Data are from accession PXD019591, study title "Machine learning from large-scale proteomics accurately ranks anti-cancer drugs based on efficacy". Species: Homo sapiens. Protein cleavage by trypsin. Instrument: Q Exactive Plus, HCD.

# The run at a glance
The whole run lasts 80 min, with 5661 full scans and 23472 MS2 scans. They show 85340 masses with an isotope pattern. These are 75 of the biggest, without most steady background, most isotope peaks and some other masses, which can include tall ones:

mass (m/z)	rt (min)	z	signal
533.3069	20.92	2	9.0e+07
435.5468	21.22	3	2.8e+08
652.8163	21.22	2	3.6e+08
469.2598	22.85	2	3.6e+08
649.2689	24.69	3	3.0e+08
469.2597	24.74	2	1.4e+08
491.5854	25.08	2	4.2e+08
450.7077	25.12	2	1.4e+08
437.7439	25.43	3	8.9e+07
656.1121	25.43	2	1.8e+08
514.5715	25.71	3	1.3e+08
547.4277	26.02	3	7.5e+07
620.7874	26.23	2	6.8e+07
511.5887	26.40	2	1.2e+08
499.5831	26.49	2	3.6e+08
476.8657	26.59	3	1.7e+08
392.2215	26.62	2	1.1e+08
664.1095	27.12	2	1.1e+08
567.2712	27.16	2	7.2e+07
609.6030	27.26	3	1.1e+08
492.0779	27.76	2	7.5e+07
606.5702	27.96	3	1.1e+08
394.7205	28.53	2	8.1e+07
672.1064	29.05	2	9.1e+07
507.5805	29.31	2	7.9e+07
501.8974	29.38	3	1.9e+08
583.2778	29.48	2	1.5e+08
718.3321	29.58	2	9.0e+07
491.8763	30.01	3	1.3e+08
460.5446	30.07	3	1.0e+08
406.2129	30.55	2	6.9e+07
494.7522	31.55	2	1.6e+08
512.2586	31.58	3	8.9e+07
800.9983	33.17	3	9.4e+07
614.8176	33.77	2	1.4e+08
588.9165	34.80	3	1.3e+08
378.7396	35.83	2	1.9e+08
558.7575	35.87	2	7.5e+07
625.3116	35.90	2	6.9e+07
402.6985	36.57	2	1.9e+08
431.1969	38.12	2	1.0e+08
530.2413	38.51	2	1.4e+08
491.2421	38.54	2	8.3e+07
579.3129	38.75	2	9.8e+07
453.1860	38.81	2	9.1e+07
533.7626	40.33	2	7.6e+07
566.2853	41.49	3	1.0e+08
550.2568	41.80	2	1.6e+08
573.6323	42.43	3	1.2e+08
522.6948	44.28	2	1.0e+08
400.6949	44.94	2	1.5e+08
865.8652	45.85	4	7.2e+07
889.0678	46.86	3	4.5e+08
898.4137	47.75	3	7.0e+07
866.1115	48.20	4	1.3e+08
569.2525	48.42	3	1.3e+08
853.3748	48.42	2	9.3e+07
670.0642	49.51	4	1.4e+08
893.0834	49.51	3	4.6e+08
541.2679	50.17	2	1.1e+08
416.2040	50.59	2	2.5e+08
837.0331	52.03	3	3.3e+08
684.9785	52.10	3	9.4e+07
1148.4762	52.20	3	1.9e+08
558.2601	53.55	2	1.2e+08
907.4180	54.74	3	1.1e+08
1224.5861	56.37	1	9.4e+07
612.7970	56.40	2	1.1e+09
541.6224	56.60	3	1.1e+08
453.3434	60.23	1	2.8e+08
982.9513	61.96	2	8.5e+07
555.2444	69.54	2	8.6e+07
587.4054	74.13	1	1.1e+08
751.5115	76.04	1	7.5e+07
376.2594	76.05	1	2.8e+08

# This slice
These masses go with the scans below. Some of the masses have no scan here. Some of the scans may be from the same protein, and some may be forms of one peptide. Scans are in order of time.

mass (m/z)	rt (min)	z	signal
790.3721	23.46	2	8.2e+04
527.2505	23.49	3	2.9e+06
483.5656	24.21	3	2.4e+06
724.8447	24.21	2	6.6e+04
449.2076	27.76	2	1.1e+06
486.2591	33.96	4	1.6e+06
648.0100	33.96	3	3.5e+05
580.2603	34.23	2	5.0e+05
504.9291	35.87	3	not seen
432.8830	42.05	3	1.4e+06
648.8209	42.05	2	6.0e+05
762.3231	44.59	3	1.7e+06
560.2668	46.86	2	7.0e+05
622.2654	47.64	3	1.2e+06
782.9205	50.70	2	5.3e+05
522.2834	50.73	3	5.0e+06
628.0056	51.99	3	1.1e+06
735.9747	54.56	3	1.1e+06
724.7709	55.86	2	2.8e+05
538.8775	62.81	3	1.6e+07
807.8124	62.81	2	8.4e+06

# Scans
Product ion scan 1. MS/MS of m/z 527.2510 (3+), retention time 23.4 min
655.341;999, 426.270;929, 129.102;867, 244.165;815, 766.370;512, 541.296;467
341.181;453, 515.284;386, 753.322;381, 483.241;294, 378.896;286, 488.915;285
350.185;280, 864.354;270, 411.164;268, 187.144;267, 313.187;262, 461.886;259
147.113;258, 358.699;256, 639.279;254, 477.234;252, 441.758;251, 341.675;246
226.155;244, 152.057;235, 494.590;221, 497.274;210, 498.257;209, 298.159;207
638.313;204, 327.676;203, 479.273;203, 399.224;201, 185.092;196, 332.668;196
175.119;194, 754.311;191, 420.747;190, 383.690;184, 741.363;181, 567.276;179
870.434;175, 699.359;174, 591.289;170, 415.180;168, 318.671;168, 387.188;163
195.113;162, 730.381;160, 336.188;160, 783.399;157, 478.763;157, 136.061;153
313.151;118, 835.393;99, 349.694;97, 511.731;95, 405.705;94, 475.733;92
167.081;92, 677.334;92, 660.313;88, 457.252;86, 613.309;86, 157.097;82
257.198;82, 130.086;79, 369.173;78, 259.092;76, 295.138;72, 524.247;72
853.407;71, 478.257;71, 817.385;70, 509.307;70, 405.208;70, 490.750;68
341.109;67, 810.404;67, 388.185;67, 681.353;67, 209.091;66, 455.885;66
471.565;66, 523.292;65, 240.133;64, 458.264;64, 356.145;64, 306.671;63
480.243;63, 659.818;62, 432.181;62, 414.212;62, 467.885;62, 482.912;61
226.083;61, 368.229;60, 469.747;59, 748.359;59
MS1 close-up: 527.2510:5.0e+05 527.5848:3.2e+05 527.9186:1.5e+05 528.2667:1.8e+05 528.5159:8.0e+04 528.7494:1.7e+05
Sequence: KKEEPSQNDIS(ph)PK
How sure: very strong
Peak assignments:
b2++ 129.102
y1-NH3 130.086
y1 147.113
y3-H3PO4++ 157.097
internal PS-H2O 167.081
internal PS 185.092
y2-H2O 226.155
y2 244.165
b2 257.198
internal EE 259.092
internal PSQ-H2O 295.138
b5-NH3++ 298.159
b5++ 306.671
internal PSQ 313.151
y3-H3PO4 313.187
b6-H2O++ 341.181
b6-NH3++ 341.675
b6++ 350.185
internal EEP 356.145
b3-H2O 368.229
internal KEE 387.188
b7-H2O++ 405.208
b7-NH3++ 405.705
y3 411.164
b7++ 414.212
y4-H3PO4 426.270
y7-H2O++ 432.181
prec-H3PO4+++ 494.590
b4-H2O 497.274
b4-NH3 498.257
b4 515.284
y4 524.247
y5-H3PO4 541.296
y5 639.279
y6-H3PO4 655.341
y12-H3PO4++ 677.334
b6-H2O 681.353
b6 699.359
y6 753.322
y7-H3PO4 783.399
b7-NH3 810.404
y7-NH3 864.354
y8-H3PO4 870.434

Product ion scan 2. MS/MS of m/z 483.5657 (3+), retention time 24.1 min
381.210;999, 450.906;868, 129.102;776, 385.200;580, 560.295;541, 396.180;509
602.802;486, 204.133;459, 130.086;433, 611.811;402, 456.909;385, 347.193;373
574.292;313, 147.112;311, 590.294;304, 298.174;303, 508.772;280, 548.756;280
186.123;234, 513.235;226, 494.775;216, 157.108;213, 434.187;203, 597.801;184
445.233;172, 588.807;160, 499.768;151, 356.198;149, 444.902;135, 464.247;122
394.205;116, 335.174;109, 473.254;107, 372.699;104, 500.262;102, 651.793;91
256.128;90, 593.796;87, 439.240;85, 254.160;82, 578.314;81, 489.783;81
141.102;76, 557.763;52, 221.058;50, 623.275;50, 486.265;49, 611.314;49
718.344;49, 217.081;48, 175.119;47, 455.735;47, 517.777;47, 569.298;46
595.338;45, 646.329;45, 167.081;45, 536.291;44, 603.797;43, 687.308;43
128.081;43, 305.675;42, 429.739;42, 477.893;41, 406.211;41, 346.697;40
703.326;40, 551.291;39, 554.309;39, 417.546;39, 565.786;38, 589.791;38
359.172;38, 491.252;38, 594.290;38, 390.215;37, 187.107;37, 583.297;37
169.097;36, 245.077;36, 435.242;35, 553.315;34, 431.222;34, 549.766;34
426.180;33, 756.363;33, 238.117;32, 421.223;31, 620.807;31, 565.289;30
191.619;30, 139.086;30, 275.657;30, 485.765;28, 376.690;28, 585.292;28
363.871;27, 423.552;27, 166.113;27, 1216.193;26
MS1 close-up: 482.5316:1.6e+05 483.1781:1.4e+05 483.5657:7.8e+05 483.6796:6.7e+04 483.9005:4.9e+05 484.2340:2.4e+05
Sequence: RPAGGRPS(ph)PSAMGK
How sure: very strong
Peak assignments:
y1-H2O 129.102
y1-NH3 130.086
internal PA-CO 141.102
y1 147.112
internal PA 169.097
y2-H2O 186.123
y2-NH3 187.107
y2 204.133
y5-H2O++ 238.117
b2 254.160
internal PSA 256.128
b6++ 298.174
y3 335.174
b7++ 346.697
b8-H3PO4++ 381.210
y4 406.211
b9-H3PO4++ 429.739
b5 439.240
prec-H3PO4+++ 450.906
b10-H3PO4++ 473.254
prec-NH3+++ 477.893
b11-H3PO4++ 508.772
b10-H2O++ 513.235
internal PAGGRP 536.291
b11-H2O++ 548.756
b11++ 557.763
b12-H3PO4++ 574.292
b6-NH3 578.314
y6 590.294
b6 595.338
y13-H3PO4++ 597.801
b13-H3PO4++ 602.802
b12++ 623.275
b13++ 651.793
y8-H3PO4 756.363

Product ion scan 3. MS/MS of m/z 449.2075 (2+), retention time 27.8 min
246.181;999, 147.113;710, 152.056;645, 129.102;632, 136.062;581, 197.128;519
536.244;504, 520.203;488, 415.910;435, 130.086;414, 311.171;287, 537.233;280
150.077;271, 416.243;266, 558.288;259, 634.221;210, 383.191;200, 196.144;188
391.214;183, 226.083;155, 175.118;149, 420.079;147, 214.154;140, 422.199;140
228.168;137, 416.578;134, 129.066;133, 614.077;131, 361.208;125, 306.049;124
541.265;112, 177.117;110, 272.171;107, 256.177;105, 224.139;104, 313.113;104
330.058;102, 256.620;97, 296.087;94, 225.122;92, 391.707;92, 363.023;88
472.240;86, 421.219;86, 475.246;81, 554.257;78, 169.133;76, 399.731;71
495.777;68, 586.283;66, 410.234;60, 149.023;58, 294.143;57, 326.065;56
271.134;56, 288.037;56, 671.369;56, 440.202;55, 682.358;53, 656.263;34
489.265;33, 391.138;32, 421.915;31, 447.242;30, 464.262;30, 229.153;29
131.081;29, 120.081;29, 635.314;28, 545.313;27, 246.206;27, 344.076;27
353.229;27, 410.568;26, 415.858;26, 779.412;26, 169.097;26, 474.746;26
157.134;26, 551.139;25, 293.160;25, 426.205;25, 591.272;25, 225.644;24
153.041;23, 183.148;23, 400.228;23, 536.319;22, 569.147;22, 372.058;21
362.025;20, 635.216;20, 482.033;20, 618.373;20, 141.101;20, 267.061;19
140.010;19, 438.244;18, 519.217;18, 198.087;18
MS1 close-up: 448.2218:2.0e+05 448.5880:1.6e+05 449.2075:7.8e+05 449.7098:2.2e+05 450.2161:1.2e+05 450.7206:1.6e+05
Sequence: QIS(ph)QDVK
How sure: very strong
Peak assignments:
y1-H2O 129.102
y1-NH3 130.086
y1 147.113
a2 214.154
b2-H2O 224.139
b2-NH3 225.122
y2-H2O 228.168
y2-NH3 229.153
y2 246.181
b3-H3PO4 311.171
y3 361.208
b3-H2O 391.138
prec-H2O++ 440.202
y4-NH3 472.240
y4 489.265
b5-H3PO4 554.257
y5-H3PO4 558.288
b5-H2O 634.221
y5 656.263
y6-H3PO4 671.369

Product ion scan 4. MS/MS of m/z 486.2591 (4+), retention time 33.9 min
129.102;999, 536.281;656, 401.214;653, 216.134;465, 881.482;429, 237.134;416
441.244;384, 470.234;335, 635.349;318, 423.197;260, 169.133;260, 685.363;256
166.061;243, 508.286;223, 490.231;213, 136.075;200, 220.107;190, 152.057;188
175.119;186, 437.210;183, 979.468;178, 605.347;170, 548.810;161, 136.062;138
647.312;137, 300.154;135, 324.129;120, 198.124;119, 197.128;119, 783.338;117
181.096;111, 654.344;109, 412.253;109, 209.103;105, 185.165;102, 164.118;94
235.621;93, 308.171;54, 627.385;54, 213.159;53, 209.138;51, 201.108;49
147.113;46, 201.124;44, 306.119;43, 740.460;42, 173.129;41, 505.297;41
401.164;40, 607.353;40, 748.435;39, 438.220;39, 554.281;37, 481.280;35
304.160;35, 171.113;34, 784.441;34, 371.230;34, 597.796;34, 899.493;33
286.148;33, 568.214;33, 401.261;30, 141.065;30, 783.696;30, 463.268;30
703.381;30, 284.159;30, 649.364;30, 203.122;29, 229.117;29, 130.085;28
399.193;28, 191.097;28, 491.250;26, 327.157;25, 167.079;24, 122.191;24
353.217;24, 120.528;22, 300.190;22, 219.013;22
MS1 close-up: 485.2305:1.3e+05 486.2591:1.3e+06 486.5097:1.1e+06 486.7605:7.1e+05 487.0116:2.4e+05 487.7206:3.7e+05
Sequence: VHADLVISKPVSKS(ph)PER
How sure: very strong
Peak assignments:
internal PV-CO 169.133
internal IS-CO 173.129
y1 175.119
internal LV-CO 185.165
internal PV 197.128
internal SK-H2O 198.124
y3++ 201.108
internal IS 201.124
internal HA 209.103
a2 209.138
internal LV 213.159
internal SK 216.134
internal DL 229.117
y4-H3PO4++ 235.621
b2 237.134
internal PVS 284.159
y2-H2O 286.148
internal ADL 300.154
internal VIS 300.190
y2 304.160
b3 308.171
internal HAD 324.129
y8+++ 327.157
y3 401.214
internal SKPV 412.253
b4 423.197
internal HADL 437.210
y8-H3PO4++ 441.244
y4-H3PO4 470.234
y8++ 490.231
y9-H3PO4++ 505.297
a5 508.286
b5 536.281
y10-H3PO4++ 548.810
y9++ 554.281
y4 568.214
y10++ 597.796
y11-H3PO4++ 605.347
a6 607.353
b6 635.349
y11++ 654.344
y6-H3PO4 685.363
b7 748.435
y6 783.338
y8-H3PO4 881.482
y8 979.468

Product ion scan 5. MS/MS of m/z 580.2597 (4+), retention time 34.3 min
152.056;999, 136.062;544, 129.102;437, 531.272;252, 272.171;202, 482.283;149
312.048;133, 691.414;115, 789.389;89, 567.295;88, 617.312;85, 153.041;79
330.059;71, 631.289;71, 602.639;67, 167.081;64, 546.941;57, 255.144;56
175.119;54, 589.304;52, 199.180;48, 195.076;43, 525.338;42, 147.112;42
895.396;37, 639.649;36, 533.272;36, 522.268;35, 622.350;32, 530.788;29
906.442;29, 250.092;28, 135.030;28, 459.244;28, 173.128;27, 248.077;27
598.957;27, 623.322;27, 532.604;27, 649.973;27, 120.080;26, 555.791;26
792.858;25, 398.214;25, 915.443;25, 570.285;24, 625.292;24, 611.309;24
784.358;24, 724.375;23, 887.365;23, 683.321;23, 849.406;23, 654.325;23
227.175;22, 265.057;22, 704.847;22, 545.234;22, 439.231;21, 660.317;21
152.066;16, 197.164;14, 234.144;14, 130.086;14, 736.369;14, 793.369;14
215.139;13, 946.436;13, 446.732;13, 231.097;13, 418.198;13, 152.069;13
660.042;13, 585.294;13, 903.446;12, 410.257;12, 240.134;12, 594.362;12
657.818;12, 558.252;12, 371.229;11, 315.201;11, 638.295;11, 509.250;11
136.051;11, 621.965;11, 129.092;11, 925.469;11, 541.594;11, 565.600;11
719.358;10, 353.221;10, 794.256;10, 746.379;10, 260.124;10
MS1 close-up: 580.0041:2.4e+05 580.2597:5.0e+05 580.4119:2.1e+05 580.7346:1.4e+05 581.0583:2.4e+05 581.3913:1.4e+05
Sequence: no reliable match

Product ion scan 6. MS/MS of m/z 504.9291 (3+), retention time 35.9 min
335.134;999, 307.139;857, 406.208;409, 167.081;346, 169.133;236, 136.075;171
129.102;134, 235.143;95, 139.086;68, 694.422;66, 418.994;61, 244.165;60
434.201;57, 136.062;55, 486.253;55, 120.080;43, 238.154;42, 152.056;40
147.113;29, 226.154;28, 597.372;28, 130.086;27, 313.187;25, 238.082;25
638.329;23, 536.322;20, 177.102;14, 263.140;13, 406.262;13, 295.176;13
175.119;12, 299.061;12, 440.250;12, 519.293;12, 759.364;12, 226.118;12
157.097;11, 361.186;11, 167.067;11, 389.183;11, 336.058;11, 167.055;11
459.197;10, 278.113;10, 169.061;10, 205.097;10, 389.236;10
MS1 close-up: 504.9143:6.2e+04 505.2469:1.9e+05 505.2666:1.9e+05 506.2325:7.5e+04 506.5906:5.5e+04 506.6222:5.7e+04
Sequence: KYNLQEVVKS(ph)PK
How sure: moderate
Peak assignments:
y1-H2O 129.102
y1-NH3 130.086
Y immonium 136.075
y1 147.113
y3-H3PO4++ 157.097
y2-H2O 226.154
y2 244.165
y3-H3PO4 313.187
b3-NH3 389.183
b3 406.208
b4 519.293
y5 638.329
b6-NH3 759.364

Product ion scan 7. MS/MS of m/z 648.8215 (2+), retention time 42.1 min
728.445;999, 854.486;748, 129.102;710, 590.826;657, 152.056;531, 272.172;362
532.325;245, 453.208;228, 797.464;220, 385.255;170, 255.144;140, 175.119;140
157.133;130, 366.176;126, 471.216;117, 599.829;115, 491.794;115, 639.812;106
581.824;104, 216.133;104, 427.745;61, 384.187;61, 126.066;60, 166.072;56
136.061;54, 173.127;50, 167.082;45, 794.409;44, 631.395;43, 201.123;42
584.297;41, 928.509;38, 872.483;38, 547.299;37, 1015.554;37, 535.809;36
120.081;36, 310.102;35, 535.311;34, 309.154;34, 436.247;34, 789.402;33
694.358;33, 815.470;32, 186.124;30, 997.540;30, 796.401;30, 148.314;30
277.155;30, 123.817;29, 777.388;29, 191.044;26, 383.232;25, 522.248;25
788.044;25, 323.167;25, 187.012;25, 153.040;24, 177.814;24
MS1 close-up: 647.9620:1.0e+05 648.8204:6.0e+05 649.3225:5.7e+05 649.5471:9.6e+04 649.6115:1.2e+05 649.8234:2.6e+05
Sequence: ESKGS(ph)PVFLPR
How sure: very strong
Peak assignments:
F immonium 120.081
y1 175.119
internal KG 186.124
internal SK 216.133
y2-NH3 255.144
y2 272.172
b4-H2O 384.187
y3 385.255
y8-H3PO4++ 427.745
b5-H3PO4 471.216
y9-H3PO4++ 491.794
y4 532.325
y10-H3PO4++ 535.311
y10-H3PO4++ M+1 535.809
y10++ 584.297
prec-H3PO4++ 599.829
y5 631.395
prec-H2O++ 639.812
y6 728.445
y7-H3PO4 797.464
y8-H3PO4 854.486

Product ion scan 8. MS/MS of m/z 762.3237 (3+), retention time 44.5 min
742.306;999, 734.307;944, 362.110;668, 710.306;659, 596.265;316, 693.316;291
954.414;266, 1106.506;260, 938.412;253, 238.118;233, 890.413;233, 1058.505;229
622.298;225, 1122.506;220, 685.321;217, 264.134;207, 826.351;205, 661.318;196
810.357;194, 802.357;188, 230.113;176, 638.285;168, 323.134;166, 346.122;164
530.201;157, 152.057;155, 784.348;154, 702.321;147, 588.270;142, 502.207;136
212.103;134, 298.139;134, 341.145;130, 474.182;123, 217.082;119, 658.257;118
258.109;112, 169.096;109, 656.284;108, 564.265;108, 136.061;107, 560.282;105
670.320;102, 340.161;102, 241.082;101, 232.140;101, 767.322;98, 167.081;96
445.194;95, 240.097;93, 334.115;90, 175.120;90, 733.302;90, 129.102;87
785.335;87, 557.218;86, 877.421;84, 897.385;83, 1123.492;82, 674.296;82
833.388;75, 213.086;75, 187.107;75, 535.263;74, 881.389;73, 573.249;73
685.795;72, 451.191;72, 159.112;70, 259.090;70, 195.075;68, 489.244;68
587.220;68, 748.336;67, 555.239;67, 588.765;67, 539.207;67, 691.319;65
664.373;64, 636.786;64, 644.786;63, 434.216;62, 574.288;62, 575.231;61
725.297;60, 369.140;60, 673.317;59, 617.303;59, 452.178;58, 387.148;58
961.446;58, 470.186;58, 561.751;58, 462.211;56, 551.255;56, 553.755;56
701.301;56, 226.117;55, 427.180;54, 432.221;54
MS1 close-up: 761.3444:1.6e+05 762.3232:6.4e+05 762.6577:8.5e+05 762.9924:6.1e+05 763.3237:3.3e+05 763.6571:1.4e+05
Sequence: VSEEQTQPPS(ph)PAGAGM(ox)STAMGR
How sure: very strong
Peak assignments:
a2 159.112
b2-H2O 169.096
y1 175.120
b2 187.107
internal PAG 226.117
y2 232.140
b3-H2O 298.139
internal SEE 346.122
internal PPS(ph) 362.110
internal EEQ-H2O 369.140
internal EEQ 387.148
b4-H2O 427.180
y4 434.216
b4 445.194
internal SEEQ 474.182
internal PPS(ph)PA 530.201
y5 535.263
b5-H2O 555.239
y12++ 561.751
b5 573.249
internal PPS(ph)PAG 587.220
y13-H3PO4++ 596.265
y6 622.298
y14-H3PO4++ 644.786
b6-H2O 656.284
b6 674.296
y15-H3PO4++ 693.316
y15-CH4SO++ 710.306
y15-H2O++ 733.302
y15++ 742.306
b7-H2O 784.348
b7-NH3 785.335
b7 802.357
y8 826.351
y9-CH4SO 833.388
b8-H2O 881.389
y10-CH4SO 890.413
y9 897.385
y10 954.414
y11-CH4SO 961.446
y12-CH4SO 1058.505
y12 1122.506

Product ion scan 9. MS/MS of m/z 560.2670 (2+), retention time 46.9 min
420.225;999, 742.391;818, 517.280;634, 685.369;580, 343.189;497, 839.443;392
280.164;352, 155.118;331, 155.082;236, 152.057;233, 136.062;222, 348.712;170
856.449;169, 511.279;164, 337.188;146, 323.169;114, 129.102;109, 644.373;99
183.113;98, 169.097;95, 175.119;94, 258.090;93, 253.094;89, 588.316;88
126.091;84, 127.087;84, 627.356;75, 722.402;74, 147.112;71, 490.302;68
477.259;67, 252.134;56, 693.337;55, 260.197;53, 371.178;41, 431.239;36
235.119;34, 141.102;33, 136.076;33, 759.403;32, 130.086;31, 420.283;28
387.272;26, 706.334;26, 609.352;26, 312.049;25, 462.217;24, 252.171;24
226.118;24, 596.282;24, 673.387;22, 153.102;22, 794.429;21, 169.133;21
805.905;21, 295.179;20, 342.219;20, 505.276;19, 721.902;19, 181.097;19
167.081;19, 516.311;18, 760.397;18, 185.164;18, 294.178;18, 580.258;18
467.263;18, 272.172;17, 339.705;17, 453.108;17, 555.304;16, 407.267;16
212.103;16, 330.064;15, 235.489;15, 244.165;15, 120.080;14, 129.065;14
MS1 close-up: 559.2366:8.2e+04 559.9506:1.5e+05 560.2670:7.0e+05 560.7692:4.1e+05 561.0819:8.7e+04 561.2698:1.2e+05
Sequence: S(ph)LPGPAPC(cam)LK
How sure: very strong
Peak assignments:
internal PG-CO 127.087
y1-H2O 129.102
y1-NH3 130.086
internal PA-CO 141.102
y1 147.112
internal PG 155.082
internal PA 169.097
b2-H3PO4 183.113
internal GPA 226.118
internal PGP 252.134
a2 253.094
internal PC(cam) 258.090
y2 260.197
b3-H3PO4 280.164
internal PGPA 323.169
b4-H3PO4 337.188
y6++ 343.189
y3 420.225
b6-H3PO4 505.276
prec-H3PO4++ 511.279
y4 517.280
internal PGPAPC(cam) 580.258
y5 588.316
y6 685.369
y7 742.391
y8 839.443

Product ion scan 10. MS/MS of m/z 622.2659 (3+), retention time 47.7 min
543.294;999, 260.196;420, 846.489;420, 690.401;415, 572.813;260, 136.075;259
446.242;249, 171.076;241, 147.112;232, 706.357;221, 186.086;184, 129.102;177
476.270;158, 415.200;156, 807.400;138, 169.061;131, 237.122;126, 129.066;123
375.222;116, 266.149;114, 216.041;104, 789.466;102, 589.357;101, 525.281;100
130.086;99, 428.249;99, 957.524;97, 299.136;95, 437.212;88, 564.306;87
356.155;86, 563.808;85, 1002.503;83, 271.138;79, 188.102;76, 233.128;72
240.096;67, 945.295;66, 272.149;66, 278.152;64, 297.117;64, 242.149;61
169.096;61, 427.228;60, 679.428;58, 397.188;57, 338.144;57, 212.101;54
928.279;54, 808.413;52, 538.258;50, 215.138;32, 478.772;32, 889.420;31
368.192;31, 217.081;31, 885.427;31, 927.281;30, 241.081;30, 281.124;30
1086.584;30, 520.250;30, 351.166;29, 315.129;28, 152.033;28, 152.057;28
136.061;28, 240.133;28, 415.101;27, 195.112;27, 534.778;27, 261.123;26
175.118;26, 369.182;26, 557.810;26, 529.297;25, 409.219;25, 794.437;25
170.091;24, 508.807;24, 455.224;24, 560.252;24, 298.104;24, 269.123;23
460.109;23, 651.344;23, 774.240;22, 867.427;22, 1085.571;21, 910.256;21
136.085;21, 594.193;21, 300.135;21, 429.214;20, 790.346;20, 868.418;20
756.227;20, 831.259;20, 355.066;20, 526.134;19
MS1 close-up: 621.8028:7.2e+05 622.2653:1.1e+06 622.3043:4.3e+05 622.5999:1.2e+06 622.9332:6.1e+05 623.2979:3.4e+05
Sequence: GQESEY(ph)GNITYPPAMK
How sure: strong
Lower-ranked matches: GQES(ph)EYGNITYPPAMK (very weak)
Same sequence; the site is what is uncertain.
Peak assignments for the leading candidate:
y1-H2O 129.102
y1-NH3 130.086
Y immonium 136.075
y1 147.112
b2-NH3 169.061
b2 186.086
Y(ph) immonium 216.041
y2-NH3 261.123
internal PPA 266.149
y5++ 272.149
y2 278.152
b3-H2O 297.117
b3-NH3 298.104
internal PAM 300.135
b3 315.129
internal PPAM 397.188
internal Y(ph)GN 415.101
y4-NH3 429.214
y4 446.242
internal SEY(ph) 460.109
y5 543.294
y6 706.357
b6-H2O 756.227
y7 807.400
b7 831.259
b8-H2O 927.281
b8 945.295

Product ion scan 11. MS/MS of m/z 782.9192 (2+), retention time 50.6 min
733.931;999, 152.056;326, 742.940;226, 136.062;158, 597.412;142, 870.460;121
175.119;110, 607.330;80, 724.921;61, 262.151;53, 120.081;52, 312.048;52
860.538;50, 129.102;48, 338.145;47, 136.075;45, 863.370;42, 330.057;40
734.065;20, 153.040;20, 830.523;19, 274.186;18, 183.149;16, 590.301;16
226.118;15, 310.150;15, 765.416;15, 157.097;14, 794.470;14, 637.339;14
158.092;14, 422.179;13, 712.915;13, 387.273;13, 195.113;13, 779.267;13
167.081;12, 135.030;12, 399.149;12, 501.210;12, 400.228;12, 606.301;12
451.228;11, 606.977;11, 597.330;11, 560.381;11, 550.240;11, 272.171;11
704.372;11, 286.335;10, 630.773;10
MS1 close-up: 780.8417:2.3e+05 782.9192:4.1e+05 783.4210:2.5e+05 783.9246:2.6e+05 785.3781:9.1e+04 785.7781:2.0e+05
Sequence: (ac)-ASHLRPPS(ph)PLLVR
How sure: very strong
Peak assignments:
y1-NH3 158.092
y1 175.119
internal PP 195.113
y2 274.186
a3 310.150
b3 338.145
y3 387.273
b4 451.228
b5-NH3 590.301
y5 597.412
b5 607.330
b6 704.372
prec-H3PO4++ 733.931
y8-H3PO4 860.538
b8-H3PO4 870.460

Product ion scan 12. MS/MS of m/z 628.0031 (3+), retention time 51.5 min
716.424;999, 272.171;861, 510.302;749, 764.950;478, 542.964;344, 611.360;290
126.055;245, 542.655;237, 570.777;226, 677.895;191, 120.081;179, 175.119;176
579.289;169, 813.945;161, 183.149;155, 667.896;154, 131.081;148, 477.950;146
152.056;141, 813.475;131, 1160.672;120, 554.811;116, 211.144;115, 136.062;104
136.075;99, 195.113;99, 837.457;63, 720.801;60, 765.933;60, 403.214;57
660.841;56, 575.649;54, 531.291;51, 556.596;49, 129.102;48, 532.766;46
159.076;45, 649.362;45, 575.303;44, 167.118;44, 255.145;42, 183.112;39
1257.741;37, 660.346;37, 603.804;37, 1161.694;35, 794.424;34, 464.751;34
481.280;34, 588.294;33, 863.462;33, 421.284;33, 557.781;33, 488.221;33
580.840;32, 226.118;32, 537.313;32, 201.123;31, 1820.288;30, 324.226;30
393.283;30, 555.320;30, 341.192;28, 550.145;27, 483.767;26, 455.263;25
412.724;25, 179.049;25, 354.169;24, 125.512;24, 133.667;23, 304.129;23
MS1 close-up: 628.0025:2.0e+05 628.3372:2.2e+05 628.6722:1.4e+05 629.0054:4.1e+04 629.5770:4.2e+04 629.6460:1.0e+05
Sequence: SAPPPLISTLGGRPVS(ph)PR
How sure: weak
Lower-ranked matches: SAPPPLIS(ph)TLGGRPVSPR (very weak); SAPPPLIST(ph)LGGRPVSPR (very weak)
Same sequence; the site is what is uncertain.
Peak assignments for the leading candidate:
a2 131.081
b2 159.076
internal PP-CO 167.118
y1 175.119
internal IS-H2O 183.112
internal PL-CO 183.149
internal PP 195.113
internal IS 201.123
internal PL 211.144
y2-NH3 255.145
y2 272.171
internal PLI 324.226
y3-H3PO4 341.192
internal PPLI 421.284
y5-H3PO4 537.313
y15+++ 542.964
y11-H3PO4++ 554.811
y11++ 603.804
y12-H3PO4++ 611.360
y12++ 660.346
y13-H3PO4++ 667.896
y14-H3PO4++ 716.424
y15-H3PO4++ 764.950
y16-H3PO4++ 813.475
y15++ 813.945

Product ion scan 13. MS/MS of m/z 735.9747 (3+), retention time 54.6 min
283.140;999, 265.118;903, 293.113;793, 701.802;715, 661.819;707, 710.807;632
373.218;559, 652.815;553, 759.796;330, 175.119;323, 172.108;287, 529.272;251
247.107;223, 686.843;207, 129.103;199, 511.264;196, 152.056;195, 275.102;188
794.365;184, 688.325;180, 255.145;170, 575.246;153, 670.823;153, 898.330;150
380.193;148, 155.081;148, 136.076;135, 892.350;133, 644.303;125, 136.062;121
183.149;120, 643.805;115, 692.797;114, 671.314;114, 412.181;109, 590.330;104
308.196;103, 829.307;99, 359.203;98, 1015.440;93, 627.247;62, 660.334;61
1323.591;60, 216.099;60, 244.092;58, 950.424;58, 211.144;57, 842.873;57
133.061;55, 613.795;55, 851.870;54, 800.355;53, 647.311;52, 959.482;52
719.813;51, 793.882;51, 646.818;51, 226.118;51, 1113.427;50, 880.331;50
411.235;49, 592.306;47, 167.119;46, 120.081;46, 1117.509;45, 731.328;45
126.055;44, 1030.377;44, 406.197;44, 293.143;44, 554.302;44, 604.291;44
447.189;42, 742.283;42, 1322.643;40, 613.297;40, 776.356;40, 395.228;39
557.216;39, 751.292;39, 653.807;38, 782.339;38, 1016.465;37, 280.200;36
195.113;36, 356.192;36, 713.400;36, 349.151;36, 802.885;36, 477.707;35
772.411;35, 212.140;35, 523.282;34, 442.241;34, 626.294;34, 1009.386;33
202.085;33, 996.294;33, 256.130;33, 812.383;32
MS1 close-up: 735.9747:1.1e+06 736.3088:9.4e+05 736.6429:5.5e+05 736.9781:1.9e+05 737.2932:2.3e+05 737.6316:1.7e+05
Sequence: EYIPGQPPLSQS(ph)SDSS(ph)PTR
How sure: moderate
Lower-ranked matches: EYIPGQPPLSQS(ph)SDS(ph)SPTR (very weak); EYIPGQPPLS(ph)QSSDSS(ph)PTR (very weak)
Same sequence; the site is what is uncertain.
Peak assignments for the leading candidate:
Y immonium 136.076
y1 175.119
a2 265.118
b2-H2O 275.102
internal PGQ 283.140
b2 293.113
internal PPL 308.196
y3-NH3 356.192
y3 373.218
internal PGQP 380.193
internal PPLS 395.228
b3 406.197
y4-H3PO4 442.241
internal PPLSQ 523.282
y5-H3PO4 529.272
y10-H3PO4++ 557.216
internal PGQPPL 590.330
y5 627.247
y6-H3PO4 644.303
a6 660.334
b6 688.325
y13-H3PO4++ 710.807
y7-H3PO4 731.328
y6 742.283
y13++ 759.796
y7 829.307
y16-H3PO4++ 851.870
y16-NH3++ 892.350
y8-H3PO4 898.330
y8 996.294
y10-H3PO4 1113.427

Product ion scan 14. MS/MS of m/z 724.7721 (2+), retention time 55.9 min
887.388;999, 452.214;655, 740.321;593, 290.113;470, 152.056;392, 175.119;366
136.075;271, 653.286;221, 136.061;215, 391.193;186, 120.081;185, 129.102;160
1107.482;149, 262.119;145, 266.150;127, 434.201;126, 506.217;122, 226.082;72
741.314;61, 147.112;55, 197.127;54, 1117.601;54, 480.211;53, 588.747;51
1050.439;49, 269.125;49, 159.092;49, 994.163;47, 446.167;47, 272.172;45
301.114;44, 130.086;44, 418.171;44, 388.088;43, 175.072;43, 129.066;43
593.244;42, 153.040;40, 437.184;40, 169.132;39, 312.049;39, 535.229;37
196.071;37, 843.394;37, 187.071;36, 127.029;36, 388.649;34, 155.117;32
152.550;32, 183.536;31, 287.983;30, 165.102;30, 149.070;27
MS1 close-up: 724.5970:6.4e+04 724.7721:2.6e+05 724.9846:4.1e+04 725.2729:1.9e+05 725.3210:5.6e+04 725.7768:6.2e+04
Sequence: SSS(ph)GYFSFDTDR
How sure: strong
Peak assignments:
F immonium 120.081
Y immonium 136.075
b2 175.072
y1 175.119
b4-H3PO4 301.114
internal S(ph)GY 388.088
y3 391.193
y4 506.217
y10-H3PO4++ 588.747
y5 653.286
y6 740.321
y7 887.388
y8 1050.439
y9 1107.482

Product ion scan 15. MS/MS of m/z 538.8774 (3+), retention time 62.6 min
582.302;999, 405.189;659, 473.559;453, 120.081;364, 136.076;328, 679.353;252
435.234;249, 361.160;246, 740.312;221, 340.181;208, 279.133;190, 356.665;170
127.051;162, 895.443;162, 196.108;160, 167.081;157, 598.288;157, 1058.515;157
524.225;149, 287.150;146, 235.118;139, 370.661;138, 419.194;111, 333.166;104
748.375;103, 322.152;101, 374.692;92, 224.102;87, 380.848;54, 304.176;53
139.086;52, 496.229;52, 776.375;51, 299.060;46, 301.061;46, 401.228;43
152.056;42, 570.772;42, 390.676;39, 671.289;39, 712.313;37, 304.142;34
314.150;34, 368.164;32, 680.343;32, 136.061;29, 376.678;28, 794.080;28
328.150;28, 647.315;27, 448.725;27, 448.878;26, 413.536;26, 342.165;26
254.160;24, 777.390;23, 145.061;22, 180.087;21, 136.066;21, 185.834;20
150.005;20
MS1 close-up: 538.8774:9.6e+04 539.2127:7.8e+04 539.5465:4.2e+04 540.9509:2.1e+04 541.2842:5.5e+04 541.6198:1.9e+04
Sequence: GS(ph)PHYFS(ph)PFRPY
How sure: very strong
Peak assignments:
F immonium 120.081
b2-H3PO4 127.051
Y immonium 136.076
b3-H3PO4 224.102
internal PH 235.118
internal RP 254.160
y2 279.133
internal FR 304.176
y5++ 340.181
b4-H3PO4 361.160
y6-H3PO4++ 374.692
internal PFR 401.228
y3 435.234
b5-H3PO4 524.225
y4 582.302
y9-H3PO4++ 598.288
b6-H3PO4 671.289
y5 679.353
y6-H3PO4 748.375
y7-H3PO4 895.443
y8-H3PO4 1058.515

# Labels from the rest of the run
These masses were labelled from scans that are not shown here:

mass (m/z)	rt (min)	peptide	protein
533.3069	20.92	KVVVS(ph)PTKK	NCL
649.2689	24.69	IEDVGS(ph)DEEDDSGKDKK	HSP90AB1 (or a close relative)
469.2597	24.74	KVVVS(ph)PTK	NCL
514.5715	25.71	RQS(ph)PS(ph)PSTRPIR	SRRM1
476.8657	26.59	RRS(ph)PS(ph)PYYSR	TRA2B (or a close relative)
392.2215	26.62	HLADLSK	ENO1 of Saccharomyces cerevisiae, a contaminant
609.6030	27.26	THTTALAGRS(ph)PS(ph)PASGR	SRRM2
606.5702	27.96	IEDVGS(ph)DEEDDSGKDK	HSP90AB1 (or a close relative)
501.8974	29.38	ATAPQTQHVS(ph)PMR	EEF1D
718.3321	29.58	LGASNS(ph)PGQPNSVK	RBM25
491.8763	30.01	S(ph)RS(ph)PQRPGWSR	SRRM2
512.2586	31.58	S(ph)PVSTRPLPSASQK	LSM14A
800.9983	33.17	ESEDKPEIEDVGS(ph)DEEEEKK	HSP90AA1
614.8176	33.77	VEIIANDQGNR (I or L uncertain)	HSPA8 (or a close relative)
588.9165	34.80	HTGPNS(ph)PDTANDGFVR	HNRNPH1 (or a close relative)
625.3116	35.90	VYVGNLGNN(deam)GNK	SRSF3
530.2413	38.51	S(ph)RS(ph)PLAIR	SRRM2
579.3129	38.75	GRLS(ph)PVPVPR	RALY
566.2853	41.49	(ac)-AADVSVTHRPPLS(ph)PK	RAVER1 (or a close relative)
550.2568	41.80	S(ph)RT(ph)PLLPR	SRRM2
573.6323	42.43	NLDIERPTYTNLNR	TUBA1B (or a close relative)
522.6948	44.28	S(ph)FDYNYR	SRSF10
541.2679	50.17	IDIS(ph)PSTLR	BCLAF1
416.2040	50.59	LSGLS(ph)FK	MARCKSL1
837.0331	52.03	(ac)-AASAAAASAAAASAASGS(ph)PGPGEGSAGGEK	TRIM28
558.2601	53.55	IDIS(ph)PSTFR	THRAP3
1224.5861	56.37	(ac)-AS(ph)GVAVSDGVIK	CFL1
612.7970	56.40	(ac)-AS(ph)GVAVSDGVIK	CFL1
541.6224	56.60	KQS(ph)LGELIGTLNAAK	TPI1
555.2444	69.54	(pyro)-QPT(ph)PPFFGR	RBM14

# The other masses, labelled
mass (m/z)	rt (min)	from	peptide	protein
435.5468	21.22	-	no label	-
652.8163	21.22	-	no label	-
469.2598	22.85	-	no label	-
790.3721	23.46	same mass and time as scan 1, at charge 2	KKEEPSQNDIS(ph)PK	DDX21
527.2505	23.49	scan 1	KKEEPSQNDIS(ph)PK	DDX21
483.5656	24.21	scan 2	RPAGGRPS(ph)PSAMGK	LARP4B
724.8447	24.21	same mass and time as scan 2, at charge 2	RPAGGRPS(ph)PSAMGK	LARP4B
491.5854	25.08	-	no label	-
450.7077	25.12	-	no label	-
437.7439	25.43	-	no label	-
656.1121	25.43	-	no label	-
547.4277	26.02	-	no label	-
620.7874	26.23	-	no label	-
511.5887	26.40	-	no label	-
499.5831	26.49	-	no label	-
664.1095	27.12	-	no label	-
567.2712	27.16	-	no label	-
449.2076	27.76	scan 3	QIS(ph)QDVK	AMPD2
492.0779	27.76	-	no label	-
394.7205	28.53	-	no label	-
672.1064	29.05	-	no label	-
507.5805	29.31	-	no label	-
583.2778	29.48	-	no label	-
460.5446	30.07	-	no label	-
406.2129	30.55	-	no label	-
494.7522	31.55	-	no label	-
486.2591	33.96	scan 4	VHADLVISKPVSKS(ph)PER	ARID4B
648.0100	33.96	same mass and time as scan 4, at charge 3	VHADLVISKPVSKS(ph)PER	ARID4B
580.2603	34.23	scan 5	no label	-
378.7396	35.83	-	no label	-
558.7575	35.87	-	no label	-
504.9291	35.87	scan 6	KYNLQEVVKS(ph)PK (uncertain)	THUMPD1, if the peptide is right
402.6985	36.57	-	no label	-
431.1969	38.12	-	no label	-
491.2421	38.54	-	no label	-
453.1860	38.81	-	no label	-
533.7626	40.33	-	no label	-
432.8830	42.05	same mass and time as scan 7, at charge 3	ESKGS(ph)PVFLPR	CDK12
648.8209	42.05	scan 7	ESKGS(ph)PVFLPR	CDK12
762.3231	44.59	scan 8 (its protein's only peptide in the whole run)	VSEEQTQPPS(ph)PAGAGM(ox)STAMGR	IFI16 (rests on one peptide)
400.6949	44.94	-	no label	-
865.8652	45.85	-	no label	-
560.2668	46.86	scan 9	S(ph)LPGPAPC(cam)LK	AMPD2
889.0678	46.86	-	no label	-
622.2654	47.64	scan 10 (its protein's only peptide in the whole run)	GQESEY(ph)GNITYPPAMK (site uncertain)	PTPN6 (rests on one peptide)
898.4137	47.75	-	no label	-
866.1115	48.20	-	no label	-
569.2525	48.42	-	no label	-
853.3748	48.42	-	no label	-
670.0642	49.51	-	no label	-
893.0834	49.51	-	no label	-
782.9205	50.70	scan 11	(ac)-ASHLRPPS(ph)PLLVR	DTX3L
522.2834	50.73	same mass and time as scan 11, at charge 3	(ac)-ASHLRPPS(ph)PLLVR	DTX3L
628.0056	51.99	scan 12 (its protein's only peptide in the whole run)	SAPPPLISTLGGRPVS(ph)PR (site uncertain)	AUTS2 (rests on one peptide)
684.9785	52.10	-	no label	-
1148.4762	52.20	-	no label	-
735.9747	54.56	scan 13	EYIPGQPPLSQS(ph)SDSS(ph)PTR (site uncertain)	EPRS1
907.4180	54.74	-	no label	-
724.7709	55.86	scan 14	SSS(ph)GYFSFDTDR	BCL2L11
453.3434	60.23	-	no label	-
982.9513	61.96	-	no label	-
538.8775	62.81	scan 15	GS(ph)PHYFS(ph)PFRPY	SRSF9
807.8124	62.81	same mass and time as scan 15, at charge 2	GS(ph)PHYFS(ph)PFRPY	SRSF9
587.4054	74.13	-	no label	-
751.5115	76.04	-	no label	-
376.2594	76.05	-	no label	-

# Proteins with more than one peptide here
- Scans 3 and 9: 2 peptides of AMP deaminase 2 (AMPD2, Q01433). These scans cover residues 46-55 and 112-118 of its 825 residues.